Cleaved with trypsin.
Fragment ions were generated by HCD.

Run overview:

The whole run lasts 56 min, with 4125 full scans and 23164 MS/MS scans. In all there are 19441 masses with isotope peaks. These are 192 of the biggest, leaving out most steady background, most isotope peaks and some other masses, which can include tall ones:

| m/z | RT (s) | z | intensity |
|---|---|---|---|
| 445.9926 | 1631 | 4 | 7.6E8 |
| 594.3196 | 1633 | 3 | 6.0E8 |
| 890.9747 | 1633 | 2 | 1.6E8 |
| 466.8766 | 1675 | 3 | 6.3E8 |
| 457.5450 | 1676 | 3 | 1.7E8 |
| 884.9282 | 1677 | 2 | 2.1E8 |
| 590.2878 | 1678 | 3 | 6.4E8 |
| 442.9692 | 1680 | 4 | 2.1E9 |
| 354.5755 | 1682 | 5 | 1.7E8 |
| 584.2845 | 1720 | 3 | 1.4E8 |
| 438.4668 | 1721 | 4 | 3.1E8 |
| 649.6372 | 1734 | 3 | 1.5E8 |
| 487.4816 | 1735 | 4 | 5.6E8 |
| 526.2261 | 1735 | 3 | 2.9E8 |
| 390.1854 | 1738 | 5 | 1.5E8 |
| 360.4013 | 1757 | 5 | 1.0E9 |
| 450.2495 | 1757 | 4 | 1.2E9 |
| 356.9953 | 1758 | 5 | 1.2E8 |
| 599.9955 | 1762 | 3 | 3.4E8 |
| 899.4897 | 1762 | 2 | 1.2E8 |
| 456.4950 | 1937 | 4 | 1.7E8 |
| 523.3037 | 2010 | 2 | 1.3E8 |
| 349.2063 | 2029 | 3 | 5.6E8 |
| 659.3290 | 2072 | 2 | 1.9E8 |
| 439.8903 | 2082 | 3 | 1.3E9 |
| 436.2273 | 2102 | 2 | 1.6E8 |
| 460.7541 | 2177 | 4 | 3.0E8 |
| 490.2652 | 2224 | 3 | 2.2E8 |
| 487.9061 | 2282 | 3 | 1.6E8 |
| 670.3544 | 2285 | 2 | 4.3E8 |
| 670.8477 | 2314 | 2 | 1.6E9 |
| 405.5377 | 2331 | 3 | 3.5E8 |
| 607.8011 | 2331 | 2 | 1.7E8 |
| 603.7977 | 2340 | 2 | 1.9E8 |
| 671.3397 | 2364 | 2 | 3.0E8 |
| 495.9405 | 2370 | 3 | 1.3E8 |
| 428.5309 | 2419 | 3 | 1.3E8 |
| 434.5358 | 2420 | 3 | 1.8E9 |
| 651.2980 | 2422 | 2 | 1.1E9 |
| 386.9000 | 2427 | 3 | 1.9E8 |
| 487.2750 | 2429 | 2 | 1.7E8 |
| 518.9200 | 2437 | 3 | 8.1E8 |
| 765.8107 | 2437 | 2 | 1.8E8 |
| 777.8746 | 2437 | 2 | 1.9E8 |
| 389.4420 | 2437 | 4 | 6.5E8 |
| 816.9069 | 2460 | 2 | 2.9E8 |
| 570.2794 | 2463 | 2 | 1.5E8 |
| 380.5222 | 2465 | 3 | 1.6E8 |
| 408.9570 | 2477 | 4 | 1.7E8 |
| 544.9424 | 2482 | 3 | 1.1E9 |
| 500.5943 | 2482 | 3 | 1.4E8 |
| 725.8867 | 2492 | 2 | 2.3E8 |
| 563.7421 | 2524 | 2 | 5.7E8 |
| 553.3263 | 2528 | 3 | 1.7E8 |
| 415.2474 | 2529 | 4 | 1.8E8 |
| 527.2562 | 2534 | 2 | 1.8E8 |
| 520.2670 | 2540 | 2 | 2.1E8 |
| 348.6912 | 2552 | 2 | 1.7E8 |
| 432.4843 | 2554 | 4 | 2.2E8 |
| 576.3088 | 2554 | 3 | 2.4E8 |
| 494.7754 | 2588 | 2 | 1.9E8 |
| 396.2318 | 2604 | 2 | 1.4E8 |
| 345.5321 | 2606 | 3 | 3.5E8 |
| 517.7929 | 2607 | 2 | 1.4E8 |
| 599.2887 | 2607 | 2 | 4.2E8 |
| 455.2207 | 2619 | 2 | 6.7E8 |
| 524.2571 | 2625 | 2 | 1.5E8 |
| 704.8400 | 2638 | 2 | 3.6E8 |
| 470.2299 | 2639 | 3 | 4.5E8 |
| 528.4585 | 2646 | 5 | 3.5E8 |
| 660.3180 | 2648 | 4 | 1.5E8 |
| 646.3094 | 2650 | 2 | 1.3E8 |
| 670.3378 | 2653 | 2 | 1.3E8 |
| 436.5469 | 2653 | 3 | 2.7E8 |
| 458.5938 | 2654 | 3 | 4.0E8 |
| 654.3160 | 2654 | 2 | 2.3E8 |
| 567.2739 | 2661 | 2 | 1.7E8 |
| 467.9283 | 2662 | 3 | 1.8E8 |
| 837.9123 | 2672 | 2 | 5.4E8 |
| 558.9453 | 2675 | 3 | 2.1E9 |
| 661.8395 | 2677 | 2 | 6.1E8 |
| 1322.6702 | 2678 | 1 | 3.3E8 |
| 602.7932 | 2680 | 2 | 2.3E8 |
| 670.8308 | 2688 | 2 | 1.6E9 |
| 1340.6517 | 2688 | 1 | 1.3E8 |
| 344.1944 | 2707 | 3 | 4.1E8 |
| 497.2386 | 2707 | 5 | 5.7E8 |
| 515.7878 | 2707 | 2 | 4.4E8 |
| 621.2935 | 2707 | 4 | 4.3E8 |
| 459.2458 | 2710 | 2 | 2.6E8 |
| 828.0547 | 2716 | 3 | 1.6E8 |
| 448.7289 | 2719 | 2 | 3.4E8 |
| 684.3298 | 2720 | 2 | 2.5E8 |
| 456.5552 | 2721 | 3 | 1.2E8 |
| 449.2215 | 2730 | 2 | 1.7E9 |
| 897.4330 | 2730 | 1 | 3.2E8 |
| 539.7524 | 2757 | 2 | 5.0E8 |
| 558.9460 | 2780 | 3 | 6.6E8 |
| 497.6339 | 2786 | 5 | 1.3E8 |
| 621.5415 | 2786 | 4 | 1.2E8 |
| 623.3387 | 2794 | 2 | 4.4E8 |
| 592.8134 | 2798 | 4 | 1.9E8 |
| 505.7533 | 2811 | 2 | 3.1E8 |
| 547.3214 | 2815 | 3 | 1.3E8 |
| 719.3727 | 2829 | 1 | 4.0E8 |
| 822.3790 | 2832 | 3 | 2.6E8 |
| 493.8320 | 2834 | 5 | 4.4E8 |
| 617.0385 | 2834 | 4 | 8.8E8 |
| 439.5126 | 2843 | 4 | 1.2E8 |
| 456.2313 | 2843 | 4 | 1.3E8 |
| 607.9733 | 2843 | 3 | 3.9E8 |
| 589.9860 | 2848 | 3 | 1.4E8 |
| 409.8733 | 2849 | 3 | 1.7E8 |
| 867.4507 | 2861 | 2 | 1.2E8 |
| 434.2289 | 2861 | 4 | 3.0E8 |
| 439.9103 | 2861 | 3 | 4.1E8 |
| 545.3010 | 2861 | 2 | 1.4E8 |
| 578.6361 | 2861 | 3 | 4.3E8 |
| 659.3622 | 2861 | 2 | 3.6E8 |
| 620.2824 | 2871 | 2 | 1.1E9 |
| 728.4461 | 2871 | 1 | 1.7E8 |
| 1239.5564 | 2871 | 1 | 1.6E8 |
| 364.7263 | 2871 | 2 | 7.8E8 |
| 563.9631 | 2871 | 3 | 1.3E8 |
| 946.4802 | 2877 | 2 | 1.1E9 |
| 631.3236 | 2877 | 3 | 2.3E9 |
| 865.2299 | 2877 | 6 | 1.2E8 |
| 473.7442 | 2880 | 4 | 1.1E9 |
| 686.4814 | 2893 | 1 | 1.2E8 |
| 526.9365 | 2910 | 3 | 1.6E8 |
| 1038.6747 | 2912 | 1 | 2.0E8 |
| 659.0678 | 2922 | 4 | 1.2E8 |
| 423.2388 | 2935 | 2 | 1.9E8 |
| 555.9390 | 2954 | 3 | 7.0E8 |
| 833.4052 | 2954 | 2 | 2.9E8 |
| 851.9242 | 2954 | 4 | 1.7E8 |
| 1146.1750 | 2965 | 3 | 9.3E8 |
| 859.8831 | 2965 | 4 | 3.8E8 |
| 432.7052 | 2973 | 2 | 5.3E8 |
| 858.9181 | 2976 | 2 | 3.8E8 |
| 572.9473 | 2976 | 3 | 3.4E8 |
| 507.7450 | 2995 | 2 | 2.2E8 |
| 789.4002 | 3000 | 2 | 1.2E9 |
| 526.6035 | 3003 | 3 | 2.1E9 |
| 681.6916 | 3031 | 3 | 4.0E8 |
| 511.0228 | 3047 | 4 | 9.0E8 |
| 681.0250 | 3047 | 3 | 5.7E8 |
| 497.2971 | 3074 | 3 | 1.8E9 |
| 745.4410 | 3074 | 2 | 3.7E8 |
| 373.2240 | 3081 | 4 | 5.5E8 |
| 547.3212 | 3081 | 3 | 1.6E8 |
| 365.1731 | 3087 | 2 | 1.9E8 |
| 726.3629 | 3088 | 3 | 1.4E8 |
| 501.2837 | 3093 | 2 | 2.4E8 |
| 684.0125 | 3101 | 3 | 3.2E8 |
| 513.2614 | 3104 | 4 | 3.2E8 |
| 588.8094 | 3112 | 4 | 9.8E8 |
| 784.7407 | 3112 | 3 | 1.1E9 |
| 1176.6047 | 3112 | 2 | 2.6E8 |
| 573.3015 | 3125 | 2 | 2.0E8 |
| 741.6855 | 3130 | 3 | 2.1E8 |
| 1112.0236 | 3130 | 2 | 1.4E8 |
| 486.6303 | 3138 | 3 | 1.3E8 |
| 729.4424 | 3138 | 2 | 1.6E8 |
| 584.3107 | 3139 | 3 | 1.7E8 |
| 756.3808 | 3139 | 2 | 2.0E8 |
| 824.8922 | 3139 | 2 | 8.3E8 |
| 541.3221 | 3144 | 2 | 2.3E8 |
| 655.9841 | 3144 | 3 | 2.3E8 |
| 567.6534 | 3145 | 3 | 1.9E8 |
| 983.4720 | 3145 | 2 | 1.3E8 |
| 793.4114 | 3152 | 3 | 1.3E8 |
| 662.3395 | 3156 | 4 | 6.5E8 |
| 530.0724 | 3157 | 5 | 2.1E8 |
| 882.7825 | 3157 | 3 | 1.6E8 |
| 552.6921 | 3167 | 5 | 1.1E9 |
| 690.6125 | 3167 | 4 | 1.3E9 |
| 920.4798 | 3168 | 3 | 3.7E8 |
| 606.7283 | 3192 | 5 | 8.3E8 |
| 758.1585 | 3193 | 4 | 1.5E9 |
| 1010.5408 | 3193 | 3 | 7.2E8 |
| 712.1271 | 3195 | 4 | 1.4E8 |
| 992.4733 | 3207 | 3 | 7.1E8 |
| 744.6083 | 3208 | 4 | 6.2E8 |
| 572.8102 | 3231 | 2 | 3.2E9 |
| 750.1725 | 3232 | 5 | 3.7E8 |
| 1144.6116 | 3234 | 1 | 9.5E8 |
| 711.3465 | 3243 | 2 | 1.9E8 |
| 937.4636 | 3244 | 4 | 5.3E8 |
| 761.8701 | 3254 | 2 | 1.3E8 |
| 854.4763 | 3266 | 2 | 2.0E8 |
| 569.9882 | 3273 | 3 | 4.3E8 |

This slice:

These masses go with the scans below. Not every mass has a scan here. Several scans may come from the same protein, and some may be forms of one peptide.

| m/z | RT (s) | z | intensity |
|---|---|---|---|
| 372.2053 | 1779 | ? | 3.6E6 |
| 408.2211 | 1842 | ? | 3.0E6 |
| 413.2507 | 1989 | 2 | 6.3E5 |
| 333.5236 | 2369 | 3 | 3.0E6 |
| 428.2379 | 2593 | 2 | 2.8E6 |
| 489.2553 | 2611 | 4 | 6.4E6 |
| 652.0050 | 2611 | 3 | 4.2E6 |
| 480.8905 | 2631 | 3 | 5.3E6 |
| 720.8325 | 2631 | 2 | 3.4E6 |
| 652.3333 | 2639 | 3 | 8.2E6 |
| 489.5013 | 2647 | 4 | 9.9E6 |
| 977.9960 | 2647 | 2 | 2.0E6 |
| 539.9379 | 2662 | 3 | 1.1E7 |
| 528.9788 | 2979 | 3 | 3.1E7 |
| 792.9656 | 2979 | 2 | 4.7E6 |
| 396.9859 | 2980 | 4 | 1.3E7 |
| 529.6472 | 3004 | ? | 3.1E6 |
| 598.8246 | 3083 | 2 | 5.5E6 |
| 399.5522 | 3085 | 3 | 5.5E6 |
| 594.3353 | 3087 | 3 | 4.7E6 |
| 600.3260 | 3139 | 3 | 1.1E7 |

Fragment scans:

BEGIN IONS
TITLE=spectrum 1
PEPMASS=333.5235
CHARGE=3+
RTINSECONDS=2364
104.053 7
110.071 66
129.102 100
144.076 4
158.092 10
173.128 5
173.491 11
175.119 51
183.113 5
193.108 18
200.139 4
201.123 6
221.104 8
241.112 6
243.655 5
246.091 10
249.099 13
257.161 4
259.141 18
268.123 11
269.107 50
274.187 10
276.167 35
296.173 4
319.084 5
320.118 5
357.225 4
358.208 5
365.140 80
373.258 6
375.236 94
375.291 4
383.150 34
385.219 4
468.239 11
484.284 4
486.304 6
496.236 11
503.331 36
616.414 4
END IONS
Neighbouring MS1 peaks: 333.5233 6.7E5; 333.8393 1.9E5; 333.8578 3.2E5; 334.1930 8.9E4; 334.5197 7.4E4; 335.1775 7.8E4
Possible identities: {"HMNIKVTR": "99%"}
Explained peaks:
104.053	imm. M
110.071	imm. H
158.092	y1-NH3
173.128	internal-VT-CO
175.119	y1
183.113	internal-VT-H2O
201.123	internal-VT
241.112	a2
243.655	y4-NH3++
246.091	internal-MN
259.141	y2-NH3
269.107	b2
276.167	y2
357.225	y3-H2O
358.208	y3-NH3
365.140	b3-H2O
375.236	y3
383.150	b3
468.239	a4
486.304	y4-NH3
496.236	b4
503.331	y4
616.414	y5

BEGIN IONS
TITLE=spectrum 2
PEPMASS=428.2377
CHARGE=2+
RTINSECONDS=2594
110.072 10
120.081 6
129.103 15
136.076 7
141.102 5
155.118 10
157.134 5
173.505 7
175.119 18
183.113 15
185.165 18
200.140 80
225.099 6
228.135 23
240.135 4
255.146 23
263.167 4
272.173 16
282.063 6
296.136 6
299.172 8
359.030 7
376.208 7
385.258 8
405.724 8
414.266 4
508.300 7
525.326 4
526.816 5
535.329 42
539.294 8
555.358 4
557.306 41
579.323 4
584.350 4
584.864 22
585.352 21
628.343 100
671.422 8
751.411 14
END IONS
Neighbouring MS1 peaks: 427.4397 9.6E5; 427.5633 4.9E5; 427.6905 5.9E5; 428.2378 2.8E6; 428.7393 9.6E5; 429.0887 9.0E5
Possible identities: {"NLAEGVPR": "55%", "something unlisted": "45%"}
Explained peaks:
175.119	y1
200.140	a2
228.135	b2
255.146	y2-NH3
272.173	y2
299.172	b3
539.294	y5-H2O
557.306	y5
628.343	y6

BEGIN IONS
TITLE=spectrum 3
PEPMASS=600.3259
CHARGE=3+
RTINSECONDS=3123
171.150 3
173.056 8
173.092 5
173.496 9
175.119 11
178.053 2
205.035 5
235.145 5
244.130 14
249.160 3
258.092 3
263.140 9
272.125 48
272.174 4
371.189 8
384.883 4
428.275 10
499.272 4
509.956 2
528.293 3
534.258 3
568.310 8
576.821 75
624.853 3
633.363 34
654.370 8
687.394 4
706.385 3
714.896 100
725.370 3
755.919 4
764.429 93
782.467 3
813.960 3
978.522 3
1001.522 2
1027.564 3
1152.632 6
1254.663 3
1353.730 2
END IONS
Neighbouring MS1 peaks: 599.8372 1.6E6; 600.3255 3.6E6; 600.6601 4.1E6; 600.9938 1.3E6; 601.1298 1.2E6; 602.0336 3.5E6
Possible identities: {"DGVVYLPC(cam)IKPEPRR": "99%"}
Explained peaks:
173.056	b2
175.119	y1
235.145	internal-VY-CO
244.130	a3
258.092	internal-PC(cam)
263.140	internal-VY
272.125	b3
428.275	y3
499.272	internal-PC(cam)IK
509.956	y12+++
528.293	y8++
534.258	b5
568.310	y9-NH3++
576.821	y9++
624.853	y10-NH3++
633.363	y10++
654.370	y5
706.385	y11-NH3++
714.896	y11++
725.370	internal-PC(cam)IKPE
755.919	y12-NH3++
764.429	y12++
782.467	y6
813.960	y13++
1152.632	y9

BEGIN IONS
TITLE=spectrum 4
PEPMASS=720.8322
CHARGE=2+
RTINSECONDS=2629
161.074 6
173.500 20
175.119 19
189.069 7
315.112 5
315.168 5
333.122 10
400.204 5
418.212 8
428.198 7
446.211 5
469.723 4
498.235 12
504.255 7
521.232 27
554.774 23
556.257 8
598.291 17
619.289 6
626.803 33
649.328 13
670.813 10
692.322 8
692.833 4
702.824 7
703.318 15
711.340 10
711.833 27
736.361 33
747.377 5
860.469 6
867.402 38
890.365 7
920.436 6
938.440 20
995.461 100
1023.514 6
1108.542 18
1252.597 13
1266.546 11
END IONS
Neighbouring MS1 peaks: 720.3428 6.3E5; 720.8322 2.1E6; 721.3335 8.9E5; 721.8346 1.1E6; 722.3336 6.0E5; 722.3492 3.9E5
Possible identities: {"GMGSLGAMSKGSSDR": "99%"}
Explained peaks:
161.074	a2
175.119	y1
189.069	b2
315.112	b4-H2O
315.168	internal-GSLG
333.122	b4
418.212	a5
428.198	b5-H2O
446.211	b5
469.723	y9++
498.235	y10++
521.232	y5
554.774	y11++
556.257	b7-H2O
598.291	y12++
626.803	y13++
649.328	y6
692.322	y14++
711.833	precursor-H2O++
736.361	y7
867.402	y8
920.436	b10
938.440	y9
995.461	y10
1108.542	y11
1252.597	y13
1266.546	b14

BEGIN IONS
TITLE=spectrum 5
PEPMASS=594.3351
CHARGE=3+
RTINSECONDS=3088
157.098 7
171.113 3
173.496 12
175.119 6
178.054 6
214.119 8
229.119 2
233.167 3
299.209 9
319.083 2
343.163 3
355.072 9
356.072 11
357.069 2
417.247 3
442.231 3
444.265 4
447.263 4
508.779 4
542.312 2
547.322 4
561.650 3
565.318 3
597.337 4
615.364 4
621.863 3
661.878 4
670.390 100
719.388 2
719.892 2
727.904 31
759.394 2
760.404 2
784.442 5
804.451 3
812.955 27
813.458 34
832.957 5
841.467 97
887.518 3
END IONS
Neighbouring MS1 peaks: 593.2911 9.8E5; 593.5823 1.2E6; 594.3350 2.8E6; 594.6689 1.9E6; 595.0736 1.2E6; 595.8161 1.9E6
Possible identities: {"VGGIDPLIGREKELER": "99%"}
Explained peaks:
157.098	b2
171.113	internal-GI
175.119	y1
214.119	b3
229.119	internal-ID
343.163	internal-GGID
417.247	y3
442.231	b5
508.779	y8++
565.318	y9++
621.863	y10++
661.878	y11-NH3++
670.390	y11++
719.388	y12-NH3++
719.892	y12-NH3++ isotope
727.904	y12++
784.442	y13++
812.955	y14++
813.458	y14++ isotope
832.957	y15-NH3++
841.467	y15++

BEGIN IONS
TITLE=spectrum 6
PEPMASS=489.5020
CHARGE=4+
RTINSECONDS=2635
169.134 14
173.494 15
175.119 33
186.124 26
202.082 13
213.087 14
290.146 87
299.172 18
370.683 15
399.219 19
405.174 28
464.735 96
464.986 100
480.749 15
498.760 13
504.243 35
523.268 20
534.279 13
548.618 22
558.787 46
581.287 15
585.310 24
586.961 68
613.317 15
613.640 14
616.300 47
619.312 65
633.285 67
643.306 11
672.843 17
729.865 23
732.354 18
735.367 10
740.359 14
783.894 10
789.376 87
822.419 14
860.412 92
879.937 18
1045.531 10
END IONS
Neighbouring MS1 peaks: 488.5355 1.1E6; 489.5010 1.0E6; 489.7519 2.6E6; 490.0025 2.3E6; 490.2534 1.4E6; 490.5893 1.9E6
Possible identities: {"VPN(deam)GKNLDAGKAGVEVDDR": "95%"}
Explained peaks:
169.134	a2
175.119	y1
186.124	internal-GK
213.087	internal-PN(deam)
290.146	y2
405.174	y3
464.735	y18++++
464.986	y18++++ isotope
504.243	y4
523.268	y10++
548.618	y16+++
558.787	y11++
586.961	y17+++
616.300	y12++
619.312	y18+++
633.285	y5
672.843	y13++
729.865	y14++
732.354	y6
789.376	y7
822.419	y16++
860.412	y8
879.937	y17++
1045.531	y10

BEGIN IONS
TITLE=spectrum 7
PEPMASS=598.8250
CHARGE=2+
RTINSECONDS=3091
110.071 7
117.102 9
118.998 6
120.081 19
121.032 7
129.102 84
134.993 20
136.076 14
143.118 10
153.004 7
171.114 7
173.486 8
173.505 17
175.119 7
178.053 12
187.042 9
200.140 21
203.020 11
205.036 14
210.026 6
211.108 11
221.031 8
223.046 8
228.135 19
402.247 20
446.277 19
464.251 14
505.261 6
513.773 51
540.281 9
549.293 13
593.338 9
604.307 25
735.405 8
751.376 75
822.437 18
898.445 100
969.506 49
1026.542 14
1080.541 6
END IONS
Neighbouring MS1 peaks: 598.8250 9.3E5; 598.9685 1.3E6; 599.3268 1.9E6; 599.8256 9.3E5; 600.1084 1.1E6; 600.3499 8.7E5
Possible identities: {"VAKFFSDIGGR": "99%"}
Explained peaks:
120.081	imm. F
143.118	a2
171.114	b2
175.119	y1
200.140	internal-AK
228.135	internal-IGG
402.247	y4
446.277	b4
505.261	y9-NH3++
513.773	y9++
540.281	y10-H2O++
549.293	y10++
604.307	y6
751.376	y7
898.445	y8
1026.542	y9
1080.541	y10-NH3

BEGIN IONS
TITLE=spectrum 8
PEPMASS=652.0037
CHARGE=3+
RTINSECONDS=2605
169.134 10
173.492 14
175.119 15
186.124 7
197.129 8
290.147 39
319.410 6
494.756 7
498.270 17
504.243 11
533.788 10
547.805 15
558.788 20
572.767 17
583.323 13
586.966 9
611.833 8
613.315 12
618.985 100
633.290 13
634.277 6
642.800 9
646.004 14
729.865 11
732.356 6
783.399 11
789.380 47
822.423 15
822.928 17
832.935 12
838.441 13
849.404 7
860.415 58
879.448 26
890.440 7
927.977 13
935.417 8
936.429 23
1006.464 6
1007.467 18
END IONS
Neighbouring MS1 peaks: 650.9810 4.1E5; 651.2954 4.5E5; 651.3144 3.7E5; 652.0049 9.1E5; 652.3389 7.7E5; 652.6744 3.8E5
Against scan 6, the neutral mass is about 0.99 Da lighter. Recurring here: that scan's y4, y5, y6, y7, y8, y11++, y14++ and y16++. Shifted by that mass, divided by the ion's charge: that scan's y17++ to 879.448, y18+++ to 618.985.
Possible identities: {"VPNGKNLDAGKAGVEVDDR": "99%"}
Explained peaks:
169.134	a2
175.119	y1
186.124	internal-GK
197.129	b2
290.147	y2
494.756	y9++
504.243	y4
547.805	b11++
558.788	y11++
583.323	b12++
611.833	b13++
618.985	y18+++
633.290	y5
646.004	precursor-H2O+++
729.865	y14++
732.356	y6
789.380	y7
822.423	y16++
822.928	y16++ isotope
832.935	b17++
838.441	b8
860.415	y8
879.448	y17++
890.440	b18++
927.977	y18++

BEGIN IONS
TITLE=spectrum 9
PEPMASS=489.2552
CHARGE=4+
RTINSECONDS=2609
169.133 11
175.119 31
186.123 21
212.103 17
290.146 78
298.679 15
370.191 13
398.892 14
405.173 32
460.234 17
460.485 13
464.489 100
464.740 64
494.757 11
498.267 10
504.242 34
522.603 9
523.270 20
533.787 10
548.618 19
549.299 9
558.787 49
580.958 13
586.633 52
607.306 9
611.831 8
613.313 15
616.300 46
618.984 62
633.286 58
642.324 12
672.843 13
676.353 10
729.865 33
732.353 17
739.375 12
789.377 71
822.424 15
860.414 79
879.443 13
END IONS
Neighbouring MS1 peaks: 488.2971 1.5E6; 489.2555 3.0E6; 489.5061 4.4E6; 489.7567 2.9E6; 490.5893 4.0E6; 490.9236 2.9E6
The same neutral mass as scan 8, in a different charge state and at about the same time. The peaks in common include scan 8's y7, y8, y9++, y11++, y14++, y16++, y17++ and y18+++.
Possible identities: {"VPNGKNLDAGKAGVEVDDR": "99%"}
Explained peaks:
169.133	a2
175.119	y1
186.123	internal-GK
212.103	internal-PN
290.146	y2
405.173	y3
464.489	y18++++
464.740	y18++++ isotope
494.757	y9++
504.242	y4
523.270	y10++
548.618	y16+++
558.787	y11++
586.633	y17+++
611.831	b13++
616.300	y12++
618.984	y18+++
633.286	y5
672.843	y13++
729.865	y14++
732.353	y6
789.377	y7
822.424	y16++
860.414	y8
879.443	y17++

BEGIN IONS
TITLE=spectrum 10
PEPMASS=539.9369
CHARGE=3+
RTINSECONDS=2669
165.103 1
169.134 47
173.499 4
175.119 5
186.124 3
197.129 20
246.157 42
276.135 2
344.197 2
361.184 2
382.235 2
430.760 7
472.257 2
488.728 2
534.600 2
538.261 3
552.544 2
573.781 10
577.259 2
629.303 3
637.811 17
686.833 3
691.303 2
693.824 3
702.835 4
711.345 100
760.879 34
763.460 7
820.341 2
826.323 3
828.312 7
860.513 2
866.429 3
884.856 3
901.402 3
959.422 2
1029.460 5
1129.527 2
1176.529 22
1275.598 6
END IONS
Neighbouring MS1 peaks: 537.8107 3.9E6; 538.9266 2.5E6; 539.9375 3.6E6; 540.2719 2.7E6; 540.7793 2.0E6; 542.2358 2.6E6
Possible identities: {"PVFQAVRENSEDAR": "99%"}
Explained peaks:
169.134	a2
175.119	y1
197.129	b2
246.157	y2
276.135	internal-FQ
344.197	b3
361.184	y3
472.257	b4
488.728	y8++
538.261	y9++
573.781	y10++
577.259	y5
637.811	y11++
686.833	b12++
691.303	y6
702.835	y12-NH3++
711.345	y12++
760.879	y13++
820.341	y7
959.422	y8-NH3
1129.527	y10-NH3

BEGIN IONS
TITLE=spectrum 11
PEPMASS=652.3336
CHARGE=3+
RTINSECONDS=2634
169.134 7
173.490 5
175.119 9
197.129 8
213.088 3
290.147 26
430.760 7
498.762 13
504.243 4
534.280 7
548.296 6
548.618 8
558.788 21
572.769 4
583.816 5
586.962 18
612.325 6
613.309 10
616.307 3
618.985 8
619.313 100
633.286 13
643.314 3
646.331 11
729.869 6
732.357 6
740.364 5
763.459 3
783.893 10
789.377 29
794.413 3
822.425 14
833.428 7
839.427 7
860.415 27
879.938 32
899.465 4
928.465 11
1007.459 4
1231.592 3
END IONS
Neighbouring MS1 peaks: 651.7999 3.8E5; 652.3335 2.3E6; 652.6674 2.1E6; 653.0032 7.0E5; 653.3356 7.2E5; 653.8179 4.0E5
Same neutral mass as scan 6, in a different charge state and at about the same time. The peaks in common include that scan's y11++, y12++, y14++, y16++, y16+++, y17++, y17+++ and y18+++.
Possible identities: {"VPN(deam)GKNLDAGKAGVEVDDR": "98%"}
Explained peaks:
169.134	a2
175.119	y1
197.129	b2
213.088	internal-PN(deam)
290.147	y2
504.243	y4
548.296	b11++
548.618	y16+++
558.788	y11++
583.816	b12++
586.962	y17+++
612.325	b13++
616.307	y12++
619.313	y18+++
633.286	y5
646.331	precursor-H2O+++
729.869	y14++
732.357	y6
789.377	y7
822.425	y16++
833.428	b17++
839.427	b8
860.415	y8
879.938	y17++
928.465	y18++
1231.592	y12

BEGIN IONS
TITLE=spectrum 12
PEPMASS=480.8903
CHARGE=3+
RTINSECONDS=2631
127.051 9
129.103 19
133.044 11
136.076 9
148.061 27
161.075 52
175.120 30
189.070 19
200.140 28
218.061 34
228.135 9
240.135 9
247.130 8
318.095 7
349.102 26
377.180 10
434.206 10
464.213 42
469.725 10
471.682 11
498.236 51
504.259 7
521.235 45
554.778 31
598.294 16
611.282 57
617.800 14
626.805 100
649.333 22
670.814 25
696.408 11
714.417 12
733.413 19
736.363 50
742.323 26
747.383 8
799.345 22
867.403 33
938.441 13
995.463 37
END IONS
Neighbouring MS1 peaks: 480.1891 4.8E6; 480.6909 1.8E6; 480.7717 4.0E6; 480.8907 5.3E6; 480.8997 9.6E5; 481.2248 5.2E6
Same neutral mass as scan 4, in a different charge state and at about the same time. Shared peaks include scan 4's y8, y9, y9++, y10, y10++, y11++, y12++ and y13++.
Possible identities: {"GMGSLGAMSKGSSDR": "99%"}
Explained peaks:
161.075	a2
175.120	y1
189.070	b2
377.180	y3
434.206	y8++
464.213	y4
469.725	y9++
498.236	y10++
521.235	y5
554.778	y11++
598.294	y12++
617.800	y13-H2O++
626.805	y13++
649.333	y6
736.363	y7
867.403	y8
938.441	y9
995.463	y10

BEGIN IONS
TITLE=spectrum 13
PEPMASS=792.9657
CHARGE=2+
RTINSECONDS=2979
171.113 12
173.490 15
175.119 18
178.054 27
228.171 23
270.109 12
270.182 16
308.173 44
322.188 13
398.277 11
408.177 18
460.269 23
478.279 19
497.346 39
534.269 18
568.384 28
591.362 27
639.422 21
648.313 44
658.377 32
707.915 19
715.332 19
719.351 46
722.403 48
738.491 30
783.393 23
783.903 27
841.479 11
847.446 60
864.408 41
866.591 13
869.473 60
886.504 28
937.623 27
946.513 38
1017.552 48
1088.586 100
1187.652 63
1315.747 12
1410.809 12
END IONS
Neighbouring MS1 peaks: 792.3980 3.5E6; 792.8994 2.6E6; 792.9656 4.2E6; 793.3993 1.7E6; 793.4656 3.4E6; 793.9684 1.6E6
Possible identities: {"GIVKVAAVKAPGFGDR": "99%"}
Explained peaks:
171.113	b2
175.119	y1
228.171	internal-VK
270.182	b3
398.277	b4
497.346	b5
568.384	b6
639.422	b7
648.313	y6
658.377	y13++
707.915	y14++
719.351	y7
738.491	b8
847.446	y8
866.591	b9
937.623	b10
946.513	y9
1017.552	y10
1088.586	y11
1187.652	y12
1315.747	y13
1410.809	b15

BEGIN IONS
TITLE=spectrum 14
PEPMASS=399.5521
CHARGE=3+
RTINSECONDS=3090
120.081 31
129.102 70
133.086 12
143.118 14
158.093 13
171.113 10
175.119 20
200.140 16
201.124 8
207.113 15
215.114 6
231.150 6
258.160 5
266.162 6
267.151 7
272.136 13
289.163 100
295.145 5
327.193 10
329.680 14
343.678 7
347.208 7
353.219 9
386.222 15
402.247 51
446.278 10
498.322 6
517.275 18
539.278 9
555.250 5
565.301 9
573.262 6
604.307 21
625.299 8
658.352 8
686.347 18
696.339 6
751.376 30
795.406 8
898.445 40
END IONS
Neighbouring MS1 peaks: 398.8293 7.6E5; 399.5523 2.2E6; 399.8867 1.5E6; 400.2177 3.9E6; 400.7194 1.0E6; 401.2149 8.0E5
The same neutral mass as scan 7, in a different charge state and at about the same time. Shared peaks include that scan's b2, b4, y1, y4, y6, y7 and y8.
Possible identities: {"VAKFFSDIGGR": "99%"}
Explained peaks:
120.081	imm. F
143.118	a2
158.093	y1-NH3
171.113	b2
175.119	y1
200.140	internal-AK
215.114	y2-NH3
267.151	internal-FF-CO
272.136	y3-NH3
289.163	y3
295.145	internal-FF
347.208	internal-AKF
402.247	y4
446.278	b4
517.275	y5
604.307	y6
751.376	y7
795.406	b7
898.445	y8

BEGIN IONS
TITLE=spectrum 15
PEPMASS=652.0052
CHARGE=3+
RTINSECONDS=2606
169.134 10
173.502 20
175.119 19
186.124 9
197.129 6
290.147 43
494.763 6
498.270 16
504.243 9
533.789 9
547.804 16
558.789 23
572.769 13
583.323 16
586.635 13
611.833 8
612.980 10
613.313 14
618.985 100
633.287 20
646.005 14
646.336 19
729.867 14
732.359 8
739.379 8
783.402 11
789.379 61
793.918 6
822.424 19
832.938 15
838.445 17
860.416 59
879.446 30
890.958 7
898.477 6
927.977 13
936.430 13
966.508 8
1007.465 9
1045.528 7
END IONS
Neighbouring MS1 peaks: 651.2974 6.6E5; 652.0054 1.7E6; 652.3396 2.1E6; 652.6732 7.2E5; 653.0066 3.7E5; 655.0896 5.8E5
The same neutral mass as scan 9, at another charge and at about the same time. The peaks in common include scan 9's y8, y9++, y11++, y14++, y16++, y17++, y17+++ and y18+++.
Possible identities: {"VPNGKNLDAGKAGVEVDDR": "99%"}
Explained peaks:
169.134	a2
175.119	y1
186.124	internal-GK
197.129	b2
290.147	y2
494.763	y9++
504.243	y4
547.804	b11++
558.789	y11++
583.323	b12++
586.635	y17+++
611.833	b13++
618.985	y18+++
633.287	y5
646.005	precursor-H2O+++
646.336	precursor-NH3+++
729.867	y14++
732.359	y6
789.379	y7
793.918	y15++
822.424	y16++
832.938	b17++
838.445	b8
860.416	y8
879.446	y17++
927.977	y18++
966.508	b10
1045.528	y10

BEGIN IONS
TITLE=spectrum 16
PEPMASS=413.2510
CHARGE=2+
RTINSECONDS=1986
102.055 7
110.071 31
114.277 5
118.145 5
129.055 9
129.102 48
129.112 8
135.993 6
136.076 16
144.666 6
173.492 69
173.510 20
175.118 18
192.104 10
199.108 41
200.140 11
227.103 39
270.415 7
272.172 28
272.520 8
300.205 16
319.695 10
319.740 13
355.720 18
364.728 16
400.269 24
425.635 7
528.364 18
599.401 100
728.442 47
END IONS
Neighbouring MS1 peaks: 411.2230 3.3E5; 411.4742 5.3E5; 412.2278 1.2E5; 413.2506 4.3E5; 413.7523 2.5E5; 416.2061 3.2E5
Possible identities: {"PEAKKPR": "99%"}
Explained peaks:
102.055	imm. E
175.118	y1
199.108	a2
200.140	internal-AK
227.103	b2
272.172	y2
300.205	y5++
355.720	y6-H2O++
364.728	y6++
400.269	y3
528.364	y4
599.401	y5
728.442	y6

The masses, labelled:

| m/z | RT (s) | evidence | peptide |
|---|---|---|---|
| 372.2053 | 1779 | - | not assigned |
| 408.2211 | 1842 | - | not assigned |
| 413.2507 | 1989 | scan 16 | PEAKKPR |
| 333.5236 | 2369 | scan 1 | HMNIKVTR |
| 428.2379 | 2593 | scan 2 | NLAEGVPR (uncertain) |
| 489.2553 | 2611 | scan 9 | VPNGKNLDAGKAGVEVDDR |
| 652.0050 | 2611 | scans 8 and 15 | VPNGKNLDAGKAGVEVDDR |
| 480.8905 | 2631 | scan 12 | GMGSLGAMSKGSSDR |
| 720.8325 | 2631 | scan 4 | GMGSLGAMSKGSSDR |
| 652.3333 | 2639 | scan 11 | VPN(deam)GKNLDAGKAGVEVDDR |
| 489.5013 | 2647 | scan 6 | VPN(deam)GKNLDAGKAGVEVDDR |
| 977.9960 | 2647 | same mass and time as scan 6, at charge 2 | VPN(deam)GKNLDAGKAGVEVDDR |
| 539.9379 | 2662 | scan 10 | PVFQAVRENSEDAR |
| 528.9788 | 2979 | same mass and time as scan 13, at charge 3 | GIVKVAAVKAPGFGDR |
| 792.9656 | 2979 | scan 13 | GIVKVAAVKAPGFGDR |
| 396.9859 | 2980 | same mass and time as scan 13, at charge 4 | GIVKVAAVKAPGFGDR |
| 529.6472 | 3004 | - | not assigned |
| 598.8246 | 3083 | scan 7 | VAKFFSDIGGR |
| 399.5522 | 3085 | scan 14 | VAKFFSDIGGR |
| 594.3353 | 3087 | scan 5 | VGGIDPLIGREKELER |
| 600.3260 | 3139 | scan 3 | DGVVYLPC(cam)IKPEPRR |